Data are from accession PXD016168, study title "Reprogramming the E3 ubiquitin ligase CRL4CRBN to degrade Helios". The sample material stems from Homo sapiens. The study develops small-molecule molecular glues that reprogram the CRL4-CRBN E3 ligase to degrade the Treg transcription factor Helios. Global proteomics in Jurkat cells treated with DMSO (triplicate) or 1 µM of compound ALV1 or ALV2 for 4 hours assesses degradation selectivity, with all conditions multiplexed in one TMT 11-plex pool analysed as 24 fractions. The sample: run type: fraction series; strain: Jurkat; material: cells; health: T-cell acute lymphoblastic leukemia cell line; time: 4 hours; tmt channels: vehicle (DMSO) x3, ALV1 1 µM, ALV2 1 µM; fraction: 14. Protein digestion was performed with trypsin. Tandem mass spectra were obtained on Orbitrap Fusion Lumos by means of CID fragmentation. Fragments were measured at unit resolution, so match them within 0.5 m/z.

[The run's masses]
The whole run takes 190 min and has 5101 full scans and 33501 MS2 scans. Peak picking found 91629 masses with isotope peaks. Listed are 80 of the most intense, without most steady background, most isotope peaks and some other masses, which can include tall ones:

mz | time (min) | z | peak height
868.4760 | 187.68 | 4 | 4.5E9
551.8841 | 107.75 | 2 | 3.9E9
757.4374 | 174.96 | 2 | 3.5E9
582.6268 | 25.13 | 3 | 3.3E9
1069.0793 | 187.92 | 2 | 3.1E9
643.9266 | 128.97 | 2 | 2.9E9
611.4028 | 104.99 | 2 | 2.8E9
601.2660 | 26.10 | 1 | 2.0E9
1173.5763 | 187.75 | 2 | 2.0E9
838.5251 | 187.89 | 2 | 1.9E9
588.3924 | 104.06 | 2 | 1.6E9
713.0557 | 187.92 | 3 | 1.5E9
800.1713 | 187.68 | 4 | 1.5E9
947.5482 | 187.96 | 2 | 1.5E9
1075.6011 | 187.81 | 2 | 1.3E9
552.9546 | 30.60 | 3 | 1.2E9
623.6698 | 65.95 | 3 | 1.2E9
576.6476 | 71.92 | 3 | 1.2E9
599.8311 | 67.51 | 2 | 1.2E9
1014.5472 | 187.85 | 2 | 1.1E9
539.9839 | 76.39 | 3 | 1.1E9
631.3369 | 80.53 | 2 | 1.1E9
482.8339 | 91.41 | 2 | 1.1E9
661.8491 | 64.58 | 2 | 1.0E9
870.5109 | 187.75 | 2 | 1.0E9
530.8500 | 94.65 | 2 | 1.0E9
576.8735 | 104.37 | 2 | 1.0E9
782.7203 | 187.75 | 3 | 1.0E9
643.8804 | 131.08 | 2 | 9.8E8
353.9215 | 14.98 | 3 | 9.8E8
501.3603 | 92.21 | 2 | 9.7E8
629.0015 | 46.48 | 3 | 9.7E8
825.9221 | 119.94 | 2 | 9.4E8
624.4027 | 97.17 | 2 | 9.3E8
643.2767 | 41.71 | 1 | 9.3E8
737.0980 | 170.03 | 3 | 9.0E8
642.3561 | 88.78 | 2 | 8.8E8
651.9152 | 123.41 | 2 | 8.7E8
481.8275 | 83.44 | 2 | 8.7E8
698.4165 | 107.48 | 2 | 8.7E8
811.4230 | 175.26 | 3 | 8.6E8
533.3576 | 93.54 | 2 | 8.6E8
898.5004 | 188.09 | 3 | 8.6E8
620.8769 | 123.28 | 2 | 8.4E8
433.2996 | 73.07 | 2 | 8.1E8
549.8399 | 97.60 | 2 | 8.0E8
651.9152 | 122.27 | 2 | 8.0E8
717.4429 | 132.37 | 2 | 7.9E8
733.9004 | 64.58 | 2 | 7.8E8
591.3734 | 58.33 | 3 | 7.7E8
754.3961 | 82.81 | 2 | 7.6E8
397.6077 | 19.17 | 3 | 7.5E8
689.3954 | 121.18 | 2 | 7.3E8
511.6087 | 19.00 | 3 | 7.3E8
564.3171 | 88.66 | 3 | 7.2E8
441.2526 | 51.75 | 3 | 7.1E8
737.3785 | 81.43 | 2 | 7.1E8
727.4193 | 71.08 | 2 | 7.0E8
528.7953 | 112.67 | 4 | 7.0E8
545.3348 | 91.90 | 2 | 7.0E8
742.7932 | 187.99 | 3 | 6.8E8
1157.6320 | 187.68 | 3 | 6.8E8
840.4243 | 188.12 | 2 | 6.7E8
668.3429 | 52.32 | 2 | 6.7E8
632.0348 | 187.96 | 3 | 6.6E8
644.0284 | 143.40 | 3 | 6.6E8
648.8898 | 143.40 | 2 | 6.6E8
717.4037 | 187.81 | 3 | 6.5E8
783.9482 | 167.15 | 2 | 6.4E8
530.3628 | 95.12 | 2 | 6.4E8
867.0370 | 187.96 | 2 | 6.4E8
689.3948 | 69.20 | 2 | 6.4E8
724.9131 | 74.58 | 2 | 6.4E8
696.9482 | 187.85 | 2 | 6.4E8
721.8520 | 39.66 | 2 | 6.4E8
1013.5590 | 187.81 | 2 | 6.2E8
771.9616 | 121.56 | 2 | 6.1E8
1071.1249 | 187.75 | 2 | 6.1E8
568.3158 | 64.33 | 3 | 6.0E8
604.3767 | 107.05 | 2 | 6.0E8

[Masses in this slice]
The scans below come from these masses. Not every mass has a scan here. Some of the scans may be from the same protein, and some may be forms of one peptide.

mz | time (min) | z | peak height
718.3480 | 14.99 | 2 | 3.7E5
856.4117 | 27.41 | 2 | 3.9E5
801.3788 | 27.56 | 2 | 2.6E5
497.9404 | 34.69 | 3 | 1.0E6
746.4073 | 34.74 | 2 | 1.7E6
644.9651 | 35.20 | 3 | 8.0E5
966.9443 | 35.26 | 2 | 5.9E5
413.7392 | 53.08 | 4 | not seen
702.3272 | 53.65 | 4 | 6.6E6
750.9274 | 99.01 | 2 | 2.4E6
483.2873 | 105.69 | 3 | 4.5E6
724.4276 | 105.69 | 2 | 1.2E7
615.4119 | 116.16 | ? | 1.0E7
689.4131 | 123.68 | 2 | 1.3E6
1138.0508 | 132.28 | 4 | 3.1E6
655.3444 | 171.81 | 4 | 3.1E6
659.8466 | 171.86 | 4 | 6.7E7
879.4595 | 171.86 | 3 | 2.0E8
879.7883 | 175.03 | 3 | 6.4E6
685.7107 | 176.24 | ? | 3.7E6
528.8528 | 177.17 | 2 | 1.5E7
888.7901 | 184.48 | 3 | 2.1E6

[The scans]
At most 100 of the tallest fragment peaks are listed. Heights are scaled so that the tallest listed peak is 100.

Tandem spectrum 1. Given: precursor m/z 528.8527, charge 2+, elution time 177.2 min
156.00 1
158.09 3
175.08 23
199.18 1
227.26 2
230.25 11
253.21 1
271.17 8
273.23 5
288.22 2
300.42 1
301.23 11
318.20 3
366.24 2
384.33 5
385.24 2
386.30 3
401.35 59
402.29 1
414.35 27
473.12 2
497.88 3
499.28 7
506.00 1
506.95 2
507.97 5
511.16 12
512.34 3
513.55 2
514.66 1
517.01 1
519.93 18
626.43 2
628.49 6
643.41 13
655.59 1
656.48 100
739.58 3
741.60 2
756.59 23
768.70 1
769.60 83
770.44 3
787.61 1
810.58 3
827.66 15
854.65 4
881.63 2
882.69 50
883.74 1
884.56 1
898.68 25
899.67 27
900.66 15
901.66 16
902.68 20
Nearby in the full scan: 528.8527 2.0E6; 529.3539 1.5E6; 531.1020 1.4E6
Fragment annotation: 158.09 [y1-17], 175.08 [y1], 271.17 [y2-17], 273.23 [a1], 288.22 [y2], 301.23 [b1], 384.33 [y3-17], 385.24 [y3-17 M+1], 386.30 [a2], 401.35 [y3], 402.29 [y3 M+1], 414.35 [b2], 519.93 [precursor-18^2], 628.49 [a4], 643.41 [y5], 656.48 [b4], 739.58 [y6-17], 741.60 [a5], 756.59 [y6], 769.60 [b5], 770.44 [b5 M+1], 854.65 [a6], 882.69 [b6], 883.74 [b6 M+1]
Peptide: [+229.1629]-ALLELLR
Confidence in the match: leaning, 70%

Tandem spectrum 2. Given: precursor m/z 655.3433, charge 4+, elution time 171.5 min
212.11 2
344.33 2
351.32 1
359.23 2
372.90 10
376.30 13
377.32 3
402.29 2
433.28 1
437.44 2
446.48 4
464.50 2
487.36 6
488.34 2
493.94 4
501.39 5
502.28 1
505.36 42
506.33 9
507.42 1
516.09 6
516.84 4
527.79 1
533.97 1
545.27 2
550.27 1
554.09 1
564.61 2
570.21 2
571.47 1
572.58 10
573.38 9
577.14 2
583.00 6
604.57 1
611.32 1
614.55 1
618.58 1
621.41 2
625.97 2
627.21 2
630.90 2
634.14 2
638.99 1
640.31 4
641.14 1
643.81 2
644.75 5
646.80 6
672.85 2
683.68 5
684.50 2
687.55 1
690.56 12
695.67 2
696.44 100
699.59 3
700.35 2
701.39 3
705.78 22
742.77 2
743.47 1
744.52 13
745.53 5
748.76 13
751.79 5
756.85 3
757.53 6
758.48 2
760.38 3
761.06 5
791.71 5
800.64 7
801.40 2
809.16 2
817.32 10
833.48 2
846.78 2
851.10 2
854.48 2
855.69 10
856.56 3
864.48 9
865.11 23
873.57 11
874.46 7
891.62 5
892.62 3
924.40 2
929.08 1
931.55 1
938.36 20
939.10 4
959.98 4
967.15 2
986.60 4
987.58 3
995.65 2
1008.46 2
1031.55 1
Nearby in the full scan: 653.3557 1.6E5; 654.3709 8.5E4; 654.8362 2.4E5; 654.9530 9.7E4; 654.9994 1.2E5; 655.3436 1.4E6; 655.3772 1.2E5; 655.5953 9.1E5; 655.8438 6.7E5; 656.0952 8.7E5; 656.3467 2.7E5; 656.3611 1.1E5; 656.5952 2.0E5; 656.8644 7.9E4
Fragment annotation: 372.90 [y5^2], 376.30 [y1], 377.32 [y1 M+1], 487.36 [y2-18], 488.34 [y2-18 M+1], 501.39 [b3], 502.28 [b3 M+1], 505.36 [y2], 506.33 [y2 M+1], 701.39 [b5], 744.52 [y5], 745.53 [y5 M+1], 800.64 [b13^2], 817.32 [y12^2], 855.69 [b14-18^2], 864.48 [b14^2 or y13-18^2], 891.62 [y6], 892.62 [y6 M+1], 938.36 [b15^2], 986.60 [b8], 987.58 [b8 M+1]
Peptide: [+229.1629]-GDVAEGDLIEHFSQFGT[-18.0106]VEK[+229.1629]
Confidence in the match: fairly confident, 85%
Protein: Heterogeneous nuclear ribonucleoprotein A0 (HNRNPA0, Q13151)

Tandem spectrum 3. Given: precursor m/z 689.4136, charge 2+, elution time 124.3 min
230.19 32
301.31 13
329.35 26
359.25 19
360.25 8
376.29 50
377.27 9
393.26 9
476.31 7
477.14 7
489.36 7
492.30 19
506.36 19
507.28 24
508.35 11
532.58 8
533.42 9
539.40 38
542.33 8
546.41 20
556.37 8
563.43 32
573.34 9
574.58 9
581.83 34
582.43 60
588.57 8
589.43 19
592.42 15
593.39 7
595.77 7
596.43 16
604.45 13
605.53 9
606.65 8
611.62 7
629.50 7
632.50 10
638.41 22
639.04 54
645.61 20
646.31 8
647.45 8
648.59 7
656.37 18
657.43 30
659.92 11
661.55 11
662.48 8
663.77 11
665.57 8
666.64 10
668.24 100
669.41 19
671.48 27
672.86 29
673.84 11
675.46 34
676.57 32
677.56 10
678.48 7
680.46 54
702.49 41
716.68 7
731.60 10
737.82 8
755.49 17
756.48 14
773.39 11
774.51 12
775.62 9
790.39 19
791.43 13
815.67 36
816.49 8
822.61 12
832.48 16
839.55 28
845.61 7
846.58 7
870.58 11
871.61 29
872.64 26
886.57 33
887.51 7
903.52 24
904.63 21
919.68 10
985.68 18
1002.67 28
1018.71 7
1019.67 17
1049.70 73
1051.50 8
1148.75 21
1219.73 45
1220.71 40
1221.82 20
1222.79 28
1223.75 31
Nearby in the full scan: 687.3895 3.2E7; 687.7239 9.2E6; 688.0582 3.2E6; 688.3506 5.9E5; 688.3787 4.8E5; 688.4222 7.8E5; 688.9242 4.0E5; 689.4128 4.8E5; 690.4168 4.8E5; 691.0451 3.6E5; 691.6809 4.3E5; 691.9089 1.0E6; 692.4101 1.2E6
Fragment annotation: 301.31 [a1], 329.35 [b1], 376.29 [y1], 377.27 [y1 M+1], 492.30 [b2], 539.40 [y2], 563.43 [b3], 680.46 [precursor-18^2], 702.49 [y3], 815.67 [y4], 816.49 [y4 M+1], 839.55 [b5], 886.57 [y5], 887.51 [y5 M+1], 1002.67 [b6], 1049.70 [y6]
Peptide: [+229.1629]-VYALYYK[+229.1629]
Confidence in the match: confident, 99%
Protein: F-box/WD repeat-containing protein 2 (FBXW2, Q9UKT8)

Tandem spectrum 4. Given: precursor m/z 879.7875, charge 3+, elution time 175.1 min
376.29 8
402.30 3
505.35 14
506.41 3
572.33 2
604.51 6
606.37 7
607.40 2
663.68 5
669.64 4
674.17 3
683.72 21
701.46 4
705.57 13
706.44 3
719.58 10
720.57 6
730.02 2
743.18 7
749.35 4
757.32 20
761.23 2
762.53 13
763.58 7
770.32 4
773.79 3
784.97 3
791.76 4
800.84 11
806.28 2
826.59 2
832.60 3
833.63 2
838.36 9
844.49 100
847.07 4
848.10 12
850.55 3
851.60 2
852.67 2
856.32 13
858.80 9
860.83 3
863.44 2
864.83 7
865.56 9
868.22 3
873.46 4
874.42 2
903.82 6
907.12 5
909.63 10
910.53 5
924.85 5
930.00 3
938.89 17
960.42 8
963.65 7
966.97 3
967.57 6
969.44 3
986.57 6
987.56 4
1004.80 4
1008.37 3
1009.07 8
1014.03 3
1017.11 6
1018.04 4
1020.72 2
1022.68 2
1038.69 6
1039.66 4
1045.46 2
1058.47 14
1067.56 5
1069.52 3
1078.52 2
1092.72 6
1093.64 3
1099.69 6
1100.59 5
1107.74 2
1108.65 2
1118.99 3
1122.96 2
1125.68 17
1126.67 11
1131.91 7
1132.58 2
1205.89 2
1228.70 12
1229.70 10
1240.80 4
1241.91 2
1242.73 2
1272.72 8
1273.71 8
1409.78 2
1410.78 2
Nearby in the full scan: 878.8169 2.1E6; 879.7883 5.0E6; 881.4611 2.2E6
Against scan 2, the neutral mass is about 19.00 Da heavier. The peaks in common include scan 2's b5, b8, b13^2, y1 and y2. Shifted by that mass, divided by the ion's charge: scan 2's y12^2 to 826.59.
Fragment annotation: 376.29 [y1], 402.30 [b2], 505.35 [y2], 506.41 [y2 M+1], 572.33 [b4], 604.51 [y3], 683.72 [b11^2 or y16-18^3], 701.46 [b5], 705.57 [y4 or y10^2], 757.32 [b12^2], 762.53 [y5], 763.58 [y5 M+1], 800.84 [b13^2], 826.59 [y12^2], 873.46 [b7], 874.42 [b7 M+1], 909.63 [y6], 910.53 [y6 M+1], 938.89 [b15^2], 986.57 [b8], 987.56 [b8 M+1], 1038.69 [y7], 1039.66 [y7 M+1], 1099.69 [b9], 1125.68 [y8], 1126.67 [y8 M+1], 1228.70 [b10], 1229.70 [b10 M+1], 1272.72 [y9], 1273.71 [y9 M+1], 1409.78 [y10]
Peptide: [+229.1629]-GDVAEGDLIEHFSQ[+0.9840]FGTVEK[+229.1629]
Confidence in the match: fairly confident, 95%
Protein: Heterogeneous nuclear ribonucleoprotein A0 (HNRNPA0, Q13151)

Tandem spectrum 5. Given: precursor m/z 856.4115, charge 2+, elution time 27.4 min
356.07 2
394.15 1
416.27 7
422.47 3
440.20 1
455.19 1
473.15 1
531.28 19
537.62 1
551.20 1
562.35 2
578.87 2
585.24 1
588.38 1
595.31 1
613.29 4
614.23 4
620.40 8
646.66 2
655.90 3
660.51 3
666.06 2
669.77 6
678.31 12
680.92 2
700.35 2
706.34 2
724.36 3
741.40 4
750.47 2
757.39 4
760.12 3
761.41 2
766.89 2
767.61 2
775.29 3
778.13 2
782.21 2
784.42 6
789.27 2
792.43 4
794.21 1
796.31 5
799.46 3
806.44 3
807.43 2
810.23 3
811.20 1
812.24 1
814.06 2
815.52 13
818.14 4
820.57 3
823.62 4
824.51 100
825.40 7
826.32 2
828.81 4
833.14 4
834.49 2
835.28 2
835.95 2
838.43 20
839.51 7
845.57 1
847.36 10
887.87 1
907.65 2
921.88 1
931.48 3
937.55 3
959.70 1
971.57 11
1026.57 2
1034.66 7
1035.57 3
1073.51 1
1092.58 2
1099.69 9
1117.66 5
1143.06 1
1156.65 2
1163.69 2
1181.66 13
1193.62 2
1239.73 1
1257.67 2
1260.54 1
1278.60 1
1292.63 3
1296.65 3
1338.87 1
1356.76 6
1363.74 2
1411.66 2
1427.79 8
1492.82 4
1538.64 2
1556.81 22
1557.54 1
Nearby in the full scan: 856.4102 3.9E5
Fragment annotation: 416.27 [b2], 531.28 [b3], 613.29 [y6], 678.31 [b4], 724.36 [y7-17], 741.40 [y7], 757.39 [b5-18], 775.29 [b5], 847.36 [precursor-18^2], 937.55 [y9], 971.57 [b7], 1034.66 [y10], 1035.57 [y10 M+1], 1099.69 [b8], 1156.65 [b9], 1181.66 [y11], 1257.67 [b10], 1296.65 [y12], 1356.76 [b11], 1427.79 [b12], 1556.81 [b13]
Peptide: [+229.1629]-ADDM[+15.9949]PPVQGTVAEH
Confidence in the match: confident, 99%
Protein: Biorientation of chromosomes in cell division protein 1-like 1 (BOD1L1, Q8NFC6)

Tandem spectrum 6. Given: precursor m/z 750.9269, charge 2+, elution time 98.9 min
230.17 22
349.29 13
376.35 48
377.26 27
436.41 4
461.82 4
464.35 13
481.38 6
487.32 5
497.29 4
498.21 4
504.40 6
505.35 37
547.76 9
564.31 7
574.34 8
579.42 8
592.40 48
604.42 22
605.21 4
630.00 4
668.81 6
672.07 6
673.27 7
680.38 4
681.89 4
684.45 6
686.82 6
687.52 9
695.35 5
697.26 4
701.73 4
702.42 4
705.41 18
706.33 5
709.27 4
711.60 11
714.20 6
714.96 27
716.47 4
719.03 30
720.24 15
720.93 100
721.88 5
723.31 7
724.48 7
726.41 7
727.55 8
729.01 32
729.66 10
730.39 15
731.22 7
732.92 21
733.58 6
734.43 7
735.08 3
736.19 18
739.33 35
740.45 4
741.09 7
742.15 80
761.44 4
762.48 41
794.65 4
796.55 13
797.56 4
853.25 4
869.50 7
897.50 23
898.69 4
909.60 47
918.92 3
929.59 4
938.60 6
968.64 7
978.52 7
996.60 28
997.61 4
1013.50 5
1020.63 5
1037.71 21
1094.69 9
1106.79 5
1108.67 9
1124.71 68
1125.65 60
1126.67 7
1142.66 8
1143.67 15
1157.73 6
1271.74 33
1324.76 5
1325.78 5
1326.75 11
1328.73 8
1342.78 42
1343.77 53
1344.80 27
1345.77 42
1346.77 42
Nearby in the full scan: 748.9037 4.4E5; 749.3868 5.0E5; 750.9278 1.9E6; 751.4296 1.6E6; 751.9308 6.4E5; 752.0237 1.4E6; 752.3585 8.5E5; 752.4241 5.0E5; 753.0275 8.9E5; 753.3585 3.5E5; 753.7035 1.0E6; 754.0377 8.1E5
Compared with scan 4, this peptide measures about 1136.50 Da lighter. Shared peaks include scan 4's y1, y2, y3, y5 and y6.
Fragment annotation: 349.29 [a1], 376.35 [y1], 377.26 [b1], 436.41 [a2], 464.35 [b2], 487.32 [y2-18], 505.35 [y2], 564.31 [a3], 574.34 [b3-18], 592.40 [b3], 604.42 [y3], 687.52 [y4-18], 705.41 [y4], 706.33 [y4 M+1], 739.33 [b4], 740.45 [b4 M+1], 742.15 [precursor-18^2], 762.48 [y5], 796.55 [b5], 797.56 [b5 M+1], 869.50 [a6], 897.50 [b6], 898.69 [b6 M+1], 909.60 [y6], 968.64 [a7], 978.52 [b7-18], 996.60 [b7], 997.61 [b7 M+1], 1020.63 [y7-17], 1037.71 [y7], 1108.67 [b8-17], 1124.71 [y8]
Peptide: [+229.1629]-FSQFGTVEK[+229.1629]
Confidence in the match: confident, 99%
Protein: Heterogeneous nuclear ribonucleoprotein A0 (HNRNPA0, Q13151)

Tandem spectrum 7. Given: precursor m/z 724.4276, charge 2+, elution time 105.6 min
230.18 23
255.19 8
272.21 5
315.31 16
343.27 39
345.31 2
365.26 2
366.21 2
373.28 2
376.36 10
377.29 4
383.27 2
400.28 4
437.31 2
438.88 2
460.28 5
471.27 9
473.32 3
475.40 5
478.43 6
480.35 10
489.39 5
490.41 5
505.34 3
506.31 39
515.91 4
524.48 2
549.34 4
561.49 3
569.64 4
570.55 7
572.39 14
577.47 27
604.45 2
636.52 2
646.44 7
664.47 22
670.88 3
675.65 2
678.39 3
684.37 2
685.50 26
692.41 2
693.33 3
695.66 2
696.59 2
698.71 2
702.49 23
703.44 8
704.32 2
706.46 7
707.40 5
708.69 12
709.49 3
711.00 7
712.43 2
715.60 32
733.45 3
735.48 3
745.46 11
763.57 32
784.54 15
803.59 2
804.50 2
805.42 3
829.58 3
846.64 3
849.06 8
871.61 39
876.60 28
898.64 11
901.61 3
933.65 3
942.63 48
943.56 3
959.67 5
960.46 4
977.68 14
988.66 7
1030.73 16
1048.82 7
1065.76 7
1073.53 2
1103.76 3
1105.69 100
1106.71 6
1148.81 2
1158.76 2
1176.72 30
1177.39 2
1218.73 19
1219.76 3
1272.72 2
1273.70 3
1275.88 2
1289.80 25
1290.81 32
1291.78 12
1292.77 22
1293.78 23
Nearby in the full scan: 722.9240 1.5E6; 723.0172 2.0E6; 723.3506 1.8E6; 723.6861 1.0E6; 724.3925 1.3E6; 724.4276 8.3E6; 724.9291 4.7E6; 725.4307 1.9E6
Fragment annotation: 255.19 [y2-17], 272.21 [y2], 315.31 [a1], 343.27 [b1 or y6^2], 383.27 [y3-17], 400.28 [y3], 471.27 [y4], 478.43 [a2], 506.31 [b2], 549.34 [a3], 572.39 [y5], 577.47 [b3], 636.52 [a4], 646.44 [b4-18], 664.47 [b4], 685.50 [y6], 715.60 [precursor-18^2], 745.46 [b5-18], 763.57 [b5], 784.54 [y7], 871.61 [y8], 876.60 [b6], 942.63 [y9], 943.56 [y9 M+1], 959.67 [b7-18], 977.68 [b7], 1030.73 [b8-18], 1048.82 [b8], 1105.69 [y10], 1106.71 [y10 M+1], 1158.76 [b9-18], 1176.72 [b9]
Peptide: [+229.1629]-LYASVLTAQPR
Confidence in the match: confident, 99%
Protein: Elongation factor 2 (EEF2, P13639)

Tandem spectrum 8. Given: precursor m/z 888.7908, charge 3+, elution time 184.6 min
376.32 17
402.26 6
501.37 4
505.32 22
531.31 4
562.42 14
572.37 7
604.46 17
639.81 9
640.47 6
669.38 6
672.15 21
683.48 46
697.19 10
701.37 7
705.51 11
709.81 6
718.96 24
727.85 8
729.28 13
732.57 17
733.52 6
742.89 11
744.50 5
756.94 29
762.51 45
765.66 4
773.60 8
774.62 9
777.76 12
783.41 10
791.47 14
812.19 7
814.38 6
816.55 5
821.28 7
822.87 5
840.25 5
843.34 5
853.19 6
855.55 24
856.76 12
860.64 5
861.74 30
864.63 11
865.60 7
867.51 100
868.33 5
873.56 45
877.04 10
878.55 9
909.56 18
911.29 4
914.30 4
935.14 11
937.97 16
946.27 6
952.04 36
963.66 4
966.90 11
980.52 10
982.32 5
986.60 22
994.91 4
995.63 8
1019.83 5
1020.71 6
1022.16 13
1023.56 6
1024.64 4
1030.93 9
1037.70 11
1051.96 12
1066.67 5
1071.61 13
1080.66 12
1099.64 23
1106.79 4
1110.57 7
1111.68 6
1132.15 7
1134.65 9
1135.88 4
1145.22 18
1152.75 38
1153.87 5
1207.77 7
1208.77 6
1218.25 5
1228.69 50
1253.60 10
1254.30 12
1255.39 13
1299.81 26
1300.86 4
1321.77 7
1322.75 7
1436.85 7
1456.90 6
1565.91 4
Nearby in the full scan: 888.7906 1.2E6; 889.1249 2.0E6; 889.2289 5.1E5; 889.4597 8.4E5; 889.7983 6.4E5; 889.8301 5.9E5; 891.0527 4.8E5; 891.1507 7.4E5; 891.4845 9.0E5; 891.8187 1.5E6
Compared with scan 4, the neutral mass is about 27.01 Da heavier. Recurring here: that scan's b9, b10, b12^2, y1, y2, y3, y5 and y6. Moved by the same mass, divided by the ion's charge: that scan's b13^2 to 814.38, b15^2 to 952.04, y8 to 1152.75, y9 to 1299.81, y10 to 1436.85.
Fragment annotation: 376.32 [y1], 402.26 [b2], 501.37 [b3], 505.32 [y2], 572.37 [b4], 604.46 [y3], 683.48 [b11^2], 701.37 [b5], 705.51 [y4], 718.96 [y10^2], 744.50 [y5-18], 756.94 [b12^2], 762.51 [y5], 774.62 [y11-18^2], 783.41 [y11^2], 814.38 [b13^2], 855.55 [b7-18], 873.56 [b7], 878.55 [b14^2], 909.56 [y6], 952.04 [b15^2], 980.52 [b16^2], 986.60 [b8], 1020.71 [y7-17], 1022.16 [b17-18^2], 1030.93 [b17^2], 1037.70 [y7], 1071.61 [a9 or b18-18^2], 1080.66 [b18^2], 1099.64 [b9], 1132.15 [y18^2], 1134.65 [y8-18], 1145.22 [b19^2], 1152.75 [y8], 1153.87 [y8 M+1], 1228.69 [b10], 1299.81 [y9], 1300.86 [y9 M+1], 1436.85 [y10], 1565.91 [y11]
Peptide: [+229.1629]-GDVAEGDLIEHFS[+27.9949]QFGTVEK[+229.1629]
Confidence in the match: fairly confident, 90%
Protein: Heterogeneous nuclear ribonucleoprotein A0 (HNRNPA0, Q13151)

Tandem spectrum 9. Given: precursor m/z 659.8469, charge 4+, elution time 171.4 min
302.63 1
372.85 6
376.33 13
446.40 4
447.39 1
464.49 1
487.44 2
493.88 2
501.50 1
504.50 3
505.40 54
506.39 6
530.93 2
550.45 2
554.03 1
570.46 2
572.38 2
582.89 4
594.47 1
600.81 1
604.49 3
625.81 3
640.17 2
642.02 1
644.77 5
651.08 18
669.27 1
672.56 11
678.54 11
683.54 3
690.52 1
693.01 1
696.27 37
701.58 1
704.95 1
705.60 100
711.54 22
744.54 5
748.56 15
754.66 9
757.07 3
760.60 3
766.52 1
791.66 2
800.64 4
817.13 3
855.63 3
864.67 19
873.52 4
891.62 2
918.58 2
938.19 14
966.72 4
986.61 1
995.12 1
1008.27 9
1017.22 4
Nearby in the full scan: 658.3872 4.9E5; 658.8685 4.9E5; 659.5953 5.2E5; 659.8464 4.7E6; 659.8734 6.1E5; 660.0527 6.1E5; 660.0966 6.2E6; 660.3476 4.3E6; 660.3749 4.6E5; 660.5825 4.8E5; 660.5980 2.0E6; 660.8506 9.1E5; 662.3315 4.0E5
Against scan 4, the neutral mass is about 0.98 Da lighter. Recurring here: scan 4's b7, b12^2, b13^2, y1, y2 and y3.
Fragment annotation: 376.33 [y1], 505.40 [y2], 506.39 [y2 M+1], 604.49 [y3], 705.60 [y4], 744.54 [y5-18], 757.07 [b12^2], 760.60 [y11-18^2], 800.64 [b13^2], 817.13 [y12-18^2], 864.67 [b14^2], 873.52 [b7], 938.19 [b15^2], 966.72 [b16^2], 1008.27 [b17-18^2], 1017.22 [b17^2]
Peptide: [+229.1629]-GDVAEGDLIEHFSQFGTVEK[+229.1629]
Confidence in the match: confident, 99%
Protein: Heterogeneous nuclear ribonucleoprotein A0 (HNRNPA0, Q13151)

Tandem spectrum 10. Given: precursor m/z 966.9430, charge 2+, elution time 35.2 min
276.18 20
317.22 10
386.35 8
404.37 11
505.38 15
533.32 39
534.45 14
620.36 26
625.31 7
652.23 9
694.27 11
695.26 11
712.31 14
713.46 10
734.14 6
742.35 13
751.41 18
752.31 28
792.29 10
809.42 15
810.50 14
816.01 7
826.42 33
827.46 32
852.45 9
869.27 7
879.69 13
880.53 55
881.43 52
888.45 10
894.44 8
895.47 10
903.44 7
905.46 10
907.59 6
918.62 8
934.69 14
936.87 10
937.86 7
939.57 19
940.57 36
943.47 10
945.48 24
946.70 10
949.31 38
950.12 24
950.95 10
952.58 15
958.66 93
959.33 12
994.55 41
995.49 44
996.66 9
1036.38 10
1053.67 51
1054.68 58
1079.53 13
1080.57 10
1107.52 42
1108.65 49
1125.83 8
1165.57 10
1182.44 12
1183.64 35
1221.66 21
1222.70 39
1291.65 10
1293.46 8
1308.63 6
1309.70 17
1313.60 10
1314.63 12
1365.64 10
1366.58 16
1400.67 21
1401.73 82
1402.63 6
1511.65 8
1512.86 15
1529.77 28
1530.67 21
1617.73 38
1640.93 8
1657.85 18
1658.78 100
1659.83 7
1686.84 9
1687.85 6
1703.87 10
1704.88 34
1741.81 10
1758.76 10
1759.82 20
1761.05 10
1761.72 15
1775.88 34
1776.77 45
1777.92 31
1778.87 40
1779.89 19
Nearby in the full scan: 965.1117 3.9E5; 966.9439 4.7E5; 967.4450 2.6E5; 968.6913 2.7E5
Fragment annotation: 276.18 [y2], 317.22 [b1], 386.35 [b2-18], 404.37 [b2], 505.38 [a3], 533.32 [b3], 534.45 [b3 M+1], 620.36 [b4], 625.31 [y5], 712.31 [y6], 751.41 [b5], 826.42 [y7], 852.45 [a6], 880.53 [b6], 939.57 [y8], 994.55 [b7], 1053.67 [y9], 1107.52 [b8], 1165.57 [y10-17], 1182.44 [y10], 1221.66 [b9], 1291.65 [b10-17], 1308.63 [b10], 1313.60 [y11], 1365.64 [b11], 1400.67 [y12], 1511.65 [b12-17 or y13-18], 1529.77 [y13], 1530.67 [y13 M+1], 1657.85 [b13], 1741.81 [b14-17], 1758.76 [b14]
Peptide: [+229.1629]-SSESMENINSGYETR
Confidence in the match: confident, 99%
Protein: Inactive histone-lysine N-methyltransferase 2E (KMT2E, Q8IZD2)

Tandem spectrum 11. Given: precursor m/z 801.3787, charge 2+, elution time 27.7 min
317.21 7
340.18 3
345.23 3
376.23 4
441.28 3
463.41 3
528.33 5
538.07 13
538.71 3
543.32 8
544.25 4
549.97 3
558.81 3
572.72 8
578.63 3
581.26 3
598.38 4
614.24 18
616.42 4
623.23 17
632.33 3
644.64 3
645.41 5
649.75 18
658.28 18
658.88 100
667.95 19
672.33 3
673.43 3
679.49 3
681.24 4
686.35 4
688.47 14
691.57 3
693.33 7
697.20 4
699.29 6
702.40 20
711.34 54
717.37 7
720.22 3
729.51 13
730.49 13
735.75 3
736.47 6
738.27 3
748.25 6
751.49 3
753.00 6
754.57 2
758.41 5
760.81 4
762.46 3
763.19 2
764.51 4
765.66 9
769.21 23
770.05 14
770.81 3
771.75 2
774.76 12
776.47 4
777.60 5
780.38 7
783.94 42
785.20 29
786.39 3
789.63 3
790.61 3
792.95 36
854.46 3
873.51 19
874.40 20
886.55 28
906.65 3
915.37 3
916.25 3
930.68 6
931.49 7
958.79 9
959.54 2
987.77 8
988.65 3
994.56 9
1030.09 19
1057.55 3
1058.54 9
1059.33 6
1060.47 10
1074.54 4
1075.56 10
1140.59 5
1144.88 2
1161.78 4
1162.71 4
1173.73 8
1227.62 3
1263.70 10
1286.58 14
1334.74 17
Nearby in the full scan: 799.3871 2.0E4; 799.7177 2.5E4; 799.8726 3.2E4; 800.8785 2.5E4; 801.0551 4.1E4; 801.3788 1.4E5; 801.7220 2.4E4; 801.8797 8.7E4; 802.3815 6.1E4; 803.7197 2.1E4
Fragment annotation: 317.21 [b1], 340.18 [y3], 441.28 [y4], 528.33 [y5], 543.32 [b3], 616.42 [a4], 672.33 [y7], 673.43 [a5], 729.51 [y8], 873.51 [b7], 1074.54 [b10]
Peptide: [+229.1629]-SPETGTAGGSSTASY
Confidence in the match: confident, 99%
Protein: Biorientation of chromosomes in cell division protein 1-like 1 (BOD1L1, Q8NFC6)

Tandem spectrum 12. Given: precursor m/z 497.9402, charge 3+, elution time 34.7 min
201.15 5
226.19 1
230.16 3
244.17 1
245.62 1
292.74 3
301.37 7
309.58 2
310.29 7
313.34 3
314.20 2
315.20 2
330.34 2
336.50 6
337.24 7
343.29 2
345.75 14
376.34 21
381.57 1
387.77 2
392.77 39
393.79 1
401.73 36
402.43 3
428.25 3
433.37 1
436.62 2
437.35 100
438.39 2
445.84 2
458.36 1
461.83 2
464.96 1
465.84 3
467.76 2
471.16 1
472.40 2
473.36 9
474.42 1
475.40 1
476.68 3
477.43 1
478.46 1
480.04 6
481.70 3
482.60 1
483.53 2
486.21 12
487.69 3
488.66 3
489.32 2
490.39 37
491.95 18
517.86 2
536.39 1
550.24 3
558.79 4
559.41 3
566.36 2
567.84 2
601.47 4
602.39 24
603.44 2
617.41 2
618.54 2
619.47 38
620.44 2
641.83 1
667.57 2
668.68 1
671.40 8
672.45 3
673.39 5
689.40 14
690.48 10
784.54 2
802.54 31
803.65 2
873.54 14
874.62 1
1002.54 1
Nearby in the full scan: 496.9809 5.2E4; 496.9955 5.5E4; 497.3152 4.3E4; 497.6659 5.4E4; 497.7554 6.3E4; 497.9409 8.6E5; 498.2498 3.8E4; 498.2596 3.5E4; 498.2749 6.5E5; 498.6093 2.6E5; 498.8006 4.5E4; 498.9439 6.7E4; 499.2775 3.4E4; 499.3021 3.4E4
Fragment annotation: 310.29 [y3^2], 376.34 [y1], 392.77 [b6-18^2], 401.73 [b6^2], 437.35 [b7^2], 473.36 [y2-17], 474.42 [y2-17 M+1], 490.39 [y2], 491.95 [precursor-18^3], 558.79 [b9^2], 601.47 [y3-18], 602.39 [b4], 603.44 [b4 M+1], 619.47 [y3], 620.44 [y3 M+1], 671.40 [b5-18], 689.40 [b5], 690.48 [y4], 784.54 [b6-18], 802.54 [b6], 873.54 [b7], 874.62 [b7 M+1]
Peptide: [+229.1629]-DEGASLAENK[+229.1629]
Confidence in the match: confident, 99%
Protein: Tetratricopeptide repeat protein 33 (TTC33, Q6PID6)

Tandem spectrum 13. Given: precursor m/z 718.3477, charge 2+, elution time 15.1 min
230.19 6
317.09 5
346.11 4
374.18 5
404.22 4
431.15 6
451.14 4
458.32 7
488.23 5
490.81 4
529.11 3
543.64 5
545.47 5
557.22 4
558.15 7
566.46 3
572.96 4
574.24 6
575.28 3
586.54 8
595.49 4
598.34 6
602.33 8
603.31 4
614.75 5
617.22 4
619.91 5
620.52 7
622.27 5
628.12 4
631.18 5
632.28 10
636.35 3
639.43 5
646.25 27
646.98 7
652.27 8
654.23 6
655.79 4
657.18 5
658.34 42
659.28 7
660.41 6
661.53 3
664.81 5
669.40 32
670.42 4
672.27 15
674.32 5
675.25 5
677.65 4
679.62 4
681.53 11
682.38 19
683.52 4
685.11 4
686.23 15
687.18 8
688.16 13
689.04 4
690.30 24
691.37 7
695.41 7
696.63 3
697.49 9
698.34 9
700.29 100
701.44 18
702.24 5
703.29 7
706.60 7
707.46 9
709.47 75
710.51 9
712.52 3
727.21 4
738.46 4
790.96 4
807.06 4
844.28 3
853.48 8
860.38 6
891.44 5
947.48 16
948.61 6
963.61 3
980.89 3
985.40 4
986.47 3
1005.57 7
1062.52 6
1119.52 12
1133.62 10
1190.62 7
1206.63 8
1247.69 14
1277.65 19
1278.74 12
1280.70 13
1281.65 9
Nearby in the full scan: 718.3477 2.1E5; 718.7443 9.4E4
Fragment annotation: 374.18 [b2], 488.23 [b4], 545.47 [b5], 602.33 [b6], 646.25 [y6-17], 698.34 [b8-18], 709.47 [precursor-18^2], 860.38 [b10], 891.44 [y10], 947.48 [b11], 1005.57 [y12], 1062.52 [y13], 1119.52 [y14], 1133.62 [b12], 1190.62 [b13], 1247.69 [b14]
Peptide: [+229.1629]-SGGGGGGGGSSWGGR[+14.0157]
Confidence in the match: fairly confident, 90%
Protein: Heterogeneous nuclear ribonucleoprotein A0 (HNRNPA0, Q13151)

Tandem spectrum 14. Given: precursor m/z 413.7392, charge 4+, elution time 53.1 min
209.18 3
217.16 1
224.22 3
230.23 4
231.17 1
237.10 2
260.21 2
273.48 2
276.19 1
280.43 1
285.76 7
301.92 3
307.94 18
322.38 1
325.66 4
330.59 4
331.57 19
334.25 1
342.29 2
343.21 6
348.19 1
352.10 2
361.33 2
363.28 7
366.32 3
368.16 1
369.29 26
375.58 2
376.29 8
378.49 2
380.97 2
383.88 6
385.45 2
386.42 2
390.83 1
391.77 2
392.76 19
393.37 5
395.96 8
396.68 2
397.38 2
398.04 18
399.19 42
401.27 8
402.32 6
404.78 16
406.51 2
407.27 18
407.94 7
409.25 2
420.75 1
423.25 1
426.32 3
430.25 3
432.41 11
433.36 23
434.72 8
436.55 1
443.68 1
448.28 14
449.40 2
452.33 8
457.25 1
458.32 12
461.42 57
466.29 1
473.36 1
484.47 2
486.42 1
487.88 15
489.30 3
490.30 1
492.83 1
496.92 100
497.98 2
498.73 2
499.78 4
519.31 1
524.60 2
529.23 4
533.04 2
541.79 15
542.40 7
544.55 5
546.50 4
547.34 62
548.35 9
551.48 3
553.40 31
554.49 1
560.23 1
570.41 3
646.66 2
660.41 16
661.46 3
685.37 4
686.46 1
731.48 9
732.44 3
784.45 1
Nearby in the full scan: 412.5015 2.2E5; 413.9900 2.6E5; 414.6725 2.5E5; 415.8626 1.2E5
Fragment annotation: 307.94 [y6^3], 331.57 [y7^3], 369.29 [y8^3], 376.29 [y1], 392.76 [y5^2], 407.27 [b9^3], 430.25 [b2-18], 433.36 [y2], 448.28 [b2], 449.40 [b2 M+1], 452.33 [y6-18^2], 461.42 [y6^2], 487.88 [y7-18^2], 496.92 [y7^2], 541.79 [b8^2], 547.34 [b3], 548.35 [b3 M+1], 553.40 [y8^2], 570.41 [y3], 660.41 [b4], 661.46 [b4 M+1], 685.37 [y4], 686.46 [y4 M+1], 731.48 [b5], 732.44 [b5 M+1]
Peptide: [+229.1629]-MSVIAHVDHGK[+229.1629]
Confidence in the match: confident, 99%
Protein: Elongation factor 2 (EEF2, P13639)

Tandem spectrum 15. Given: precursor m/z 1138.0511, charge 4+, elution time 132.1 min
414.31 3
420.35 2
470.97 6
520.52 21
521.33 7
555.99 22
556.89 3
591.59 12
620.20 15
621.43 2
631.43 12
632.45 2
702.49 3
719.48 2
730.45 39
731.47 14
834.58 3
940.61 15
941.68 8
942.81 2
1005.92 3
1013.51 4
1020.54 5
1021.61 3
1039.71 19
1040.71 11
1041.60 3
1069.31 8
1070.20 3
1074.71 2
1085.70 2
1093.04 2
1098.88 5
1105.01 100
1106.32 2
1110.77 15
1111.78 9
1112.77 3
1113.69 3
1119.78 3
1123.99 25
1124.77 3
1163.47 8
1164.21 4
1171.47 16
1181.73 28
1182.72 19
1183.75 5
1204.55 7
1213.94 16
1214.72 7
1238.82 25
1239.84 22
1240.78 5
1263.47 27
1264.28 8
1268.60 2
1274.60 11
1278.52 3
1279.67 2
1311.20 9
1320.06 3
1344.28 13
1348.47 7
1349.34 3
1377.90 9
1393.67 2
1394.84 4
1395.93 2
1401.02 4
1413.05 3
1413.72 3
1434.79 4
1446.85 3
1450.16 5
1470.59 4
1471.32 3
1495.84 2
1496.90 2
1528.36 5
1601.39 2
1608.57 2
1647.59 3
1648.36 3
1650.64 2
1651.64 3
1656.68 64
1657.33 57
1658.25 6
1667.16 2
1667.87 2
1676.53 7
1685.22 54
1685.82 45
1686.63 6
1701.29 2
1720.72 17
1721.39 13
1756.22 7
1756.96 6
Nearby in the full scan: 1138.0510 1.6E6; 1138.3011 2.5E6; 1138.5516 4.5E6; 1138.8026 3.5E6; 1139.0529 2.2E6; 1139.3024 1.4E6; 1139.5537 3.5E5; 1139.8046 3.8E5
Fragment annotation: 420.35 [y4], 520.52 [b8^2], 555.99 [b9^2], 591.59 [b10^2], 631.43 [b4], 632.45 [b4 M+1], 719.48 [y7], 730.45 [b5], 731.47 [b5 M+1], 834.58 [y8], 940.61 [b7], 941.68 [b7 M+1], 1020.54 [y10], 1039.71 [b8], 1040.71 [b8 M+1], 1110.77 [b9], 1111.78 [b9 M+1], 1123.99 [y30^3], 1163.47 [y20^2], 1181.73 [b10], 1182.72 [b10 M+1], 1213.94 [y21^2], 1238.82 [b11], 1239.84 [b11 M+1], 1263.47 [y22^2], 1348.47 [y24^2], 1393.67 [y13], 1495.84 [b13], 1496.90 [b13 M+1], 1656.68 [y29^2], 1685.22 [y30^2], 1720.72 [y31^2]
Peptide: [+229.1629]-EGTNVPLVAAGPC[+57.0215]DDEGIVTSTGAK[+229.1629]EEDEEGEDVVTSTGR
Confidence in the match: confident, 99%
Protein: Biorientation of chromosomes in cell division protein 1-like 1 (BOD1L1, Q8NFC6)

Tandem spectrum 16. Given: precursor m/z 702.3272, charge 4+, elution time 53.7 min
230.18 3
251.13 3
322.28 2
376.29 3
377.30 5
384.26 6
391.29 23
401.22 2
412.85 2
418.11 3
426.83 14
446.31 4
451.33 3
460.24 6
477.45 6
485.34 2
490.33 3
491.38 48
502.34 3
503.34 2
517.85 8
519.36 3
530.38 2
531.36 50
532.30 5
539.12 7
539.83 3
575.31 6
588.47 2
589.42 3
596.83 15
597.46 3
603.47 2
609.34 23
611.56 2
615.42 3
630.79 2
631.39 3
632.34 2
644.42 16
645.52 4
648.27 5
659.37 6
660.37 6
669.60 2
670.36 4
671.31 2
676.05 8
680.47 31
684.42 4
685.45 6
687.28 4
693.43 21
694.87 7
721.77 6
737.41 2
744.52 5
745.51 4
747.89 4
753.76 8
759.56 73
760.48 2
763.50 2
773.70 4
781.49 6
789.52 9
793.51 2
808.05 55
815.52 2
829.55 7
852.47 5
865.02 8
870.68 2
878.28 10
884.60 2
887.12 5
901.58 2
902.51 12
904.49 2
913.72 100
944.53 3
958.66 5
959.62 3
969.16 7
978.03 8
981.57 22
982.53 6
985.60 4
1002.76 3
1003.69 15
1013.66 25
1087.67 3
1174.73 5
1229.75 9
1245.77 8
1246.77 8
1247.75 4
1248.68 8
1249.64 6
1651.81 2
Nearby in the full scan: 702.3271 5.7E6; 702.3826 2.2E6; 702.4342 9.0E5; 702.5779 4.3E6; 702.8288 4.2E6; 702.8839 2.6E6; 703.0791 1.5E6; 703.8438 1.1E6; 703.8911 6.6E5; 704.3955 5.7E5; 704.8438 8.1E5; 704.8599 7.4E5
Fragment annotation: 391.29 [y3], 426.83 [b5^2], 491.38 [b6^2], 502.34 [y5-17], 517.85 [y9^2], 519.36 [y5], 531.36 [b2], 532.30 [b2 M+1], 596.83 [b8^2], 609.34 [y17^3], 630.79 [y11^2], 644.42 [b3], 648.27 [y6], 659.37 [y12^2], 694.87 [y13^2], 759.56 [y14^2], 781.49 [b4], 808.05 [y15^2], 852.47 [b5], 865.02 [y16^2], 878.28 [b22^3 or b14-18^2], 887.12 [b14^2], 902.51 [y8-17], 913.72 [y17^2], 944.53 [b15^2], 978.03 [y18^2], 981.57 [b6], 982.53 [b6 M+1], 1013.66 [y19^2 or b16-18^2], 1174.73 [b8-18]
Peptide: [+229.1629]-WDLHAEPNPEAGPEDRDEGATDR
Confidence in the match: confident, 99%
Protein: Isoform 2 of Diacylglycerol kinase zeta (DGKZ, Q13574-1) (or a close relative)

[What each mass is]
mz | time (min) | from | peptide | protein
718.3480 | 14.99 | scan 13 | [+229.1629]-SGGGGGGGGSSWGGR[+14.0157] | HNRNPA0
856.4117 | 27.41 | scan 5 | [+229.1629]-ADDM[+15.9949]PPVQGTVAEH | BOD1L1
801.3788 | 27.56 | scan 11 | [+229.1629]-SPETGTAGGSSTASY | BOD1L1
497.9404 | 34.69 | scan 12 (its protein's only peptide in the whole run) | [+229.1629]-DEGASLAENK[+229.1629] | TTC33 (rests on one peptide)
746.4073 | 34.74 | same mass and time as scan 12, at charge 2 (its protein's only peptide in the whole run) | [+229.1629]-DEGASLAENK[+229.1629] | TTC33 (rests on one peptide)
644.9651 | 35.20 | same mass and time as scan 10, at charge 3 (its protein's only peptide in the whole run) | [+229.1629]-SSESMENINSGYETR | KMT2E (rests on one peptide)
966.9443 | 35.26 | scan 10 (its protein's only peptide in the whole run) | [+229.1629]-SSESMENINSGYETR | KMT2E (rests on one peptide)
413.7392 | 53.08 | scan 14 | [+229.1629]-MSVIAHVDHGK[+229.1629] | EEF2
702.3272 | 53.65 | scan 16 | [+229.1629]-WDLHAEPNPEAGPEDRDEGATDR | DGKZ (or a close relative)
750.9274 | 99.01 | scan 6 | [+229.1629]-FSQFGTVEK[+229.1629] | HNRNPA0
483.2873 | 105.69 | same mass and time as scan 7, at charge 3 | [+229.1629]-LYASVLTAQPR | EEF2
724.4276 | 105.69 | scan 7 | [+229.1629]-LYASVLTAQPR | EEF2
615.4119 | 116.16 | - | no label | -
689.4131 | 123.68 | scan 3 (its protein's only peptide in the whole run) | [+229.1629]-VYALYYK[+229.1629] | FBXW2 (rests on one peptide)
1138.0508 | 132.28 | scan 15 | [+229.1629]-EGTNVPLVAAGPC[+57.0215]DDEGIVTSTGAK[+229.1629]EEDEEGEDVVTSTGR | BOD1L1
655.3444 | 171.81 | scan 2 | [+229.1629]-GDVAEGDLIEHFSQFGT[-18.0106]VEK[+229.1629] | HNRNPA0
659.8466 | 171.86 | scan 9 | [+229.1629]-GDVAEGDLIEHFSQFGTVEK[+229.1629] | HNRNPA0
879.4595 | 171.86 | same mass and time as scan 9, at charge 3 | [+229.1629]-GDVAEGDLIEHFSQFGTVEK[+229.1629] | HNRNPA0
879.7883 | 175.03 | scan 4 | [+229.1629]-GDVAEGDLIEHFSQ[+0.9840]FGTVEK[+229.1629] | HNRNPA0
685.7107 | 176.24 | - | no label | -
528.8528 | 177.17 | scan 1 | [+229.1629]-ALLELLR (uncertain) | -
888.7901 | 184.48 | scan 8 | [+229.1629]-GDVAEGDLIEHFS[+27.9949]QFGTVEK[+229.1629] | HNRNPA0

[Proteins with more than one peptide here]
- Scans 2, 4, 6, 8, 9 and 13: 3 peptides of Heterogeneous nuclear ribonucleoprotein A0 (HNRNPA0, Q13151). These scans cover residues 107-126 and 270-284 of its 305 residues.
- Scans 5, 11 and 15: 3 peptides of Biorientation of chromosomes in cell division protein 1-like 1 (BOD1L1, Q8NFC6). These scans cover residues 1837-1876, 2475-2489 and 2536-2549 of its 3051 residues.
- Scans 7 and 14: 2 peptides of Elongation factor 2 (EEF2, P13639). These scans cover residues 22-32 and 729-739 of its 858 residues.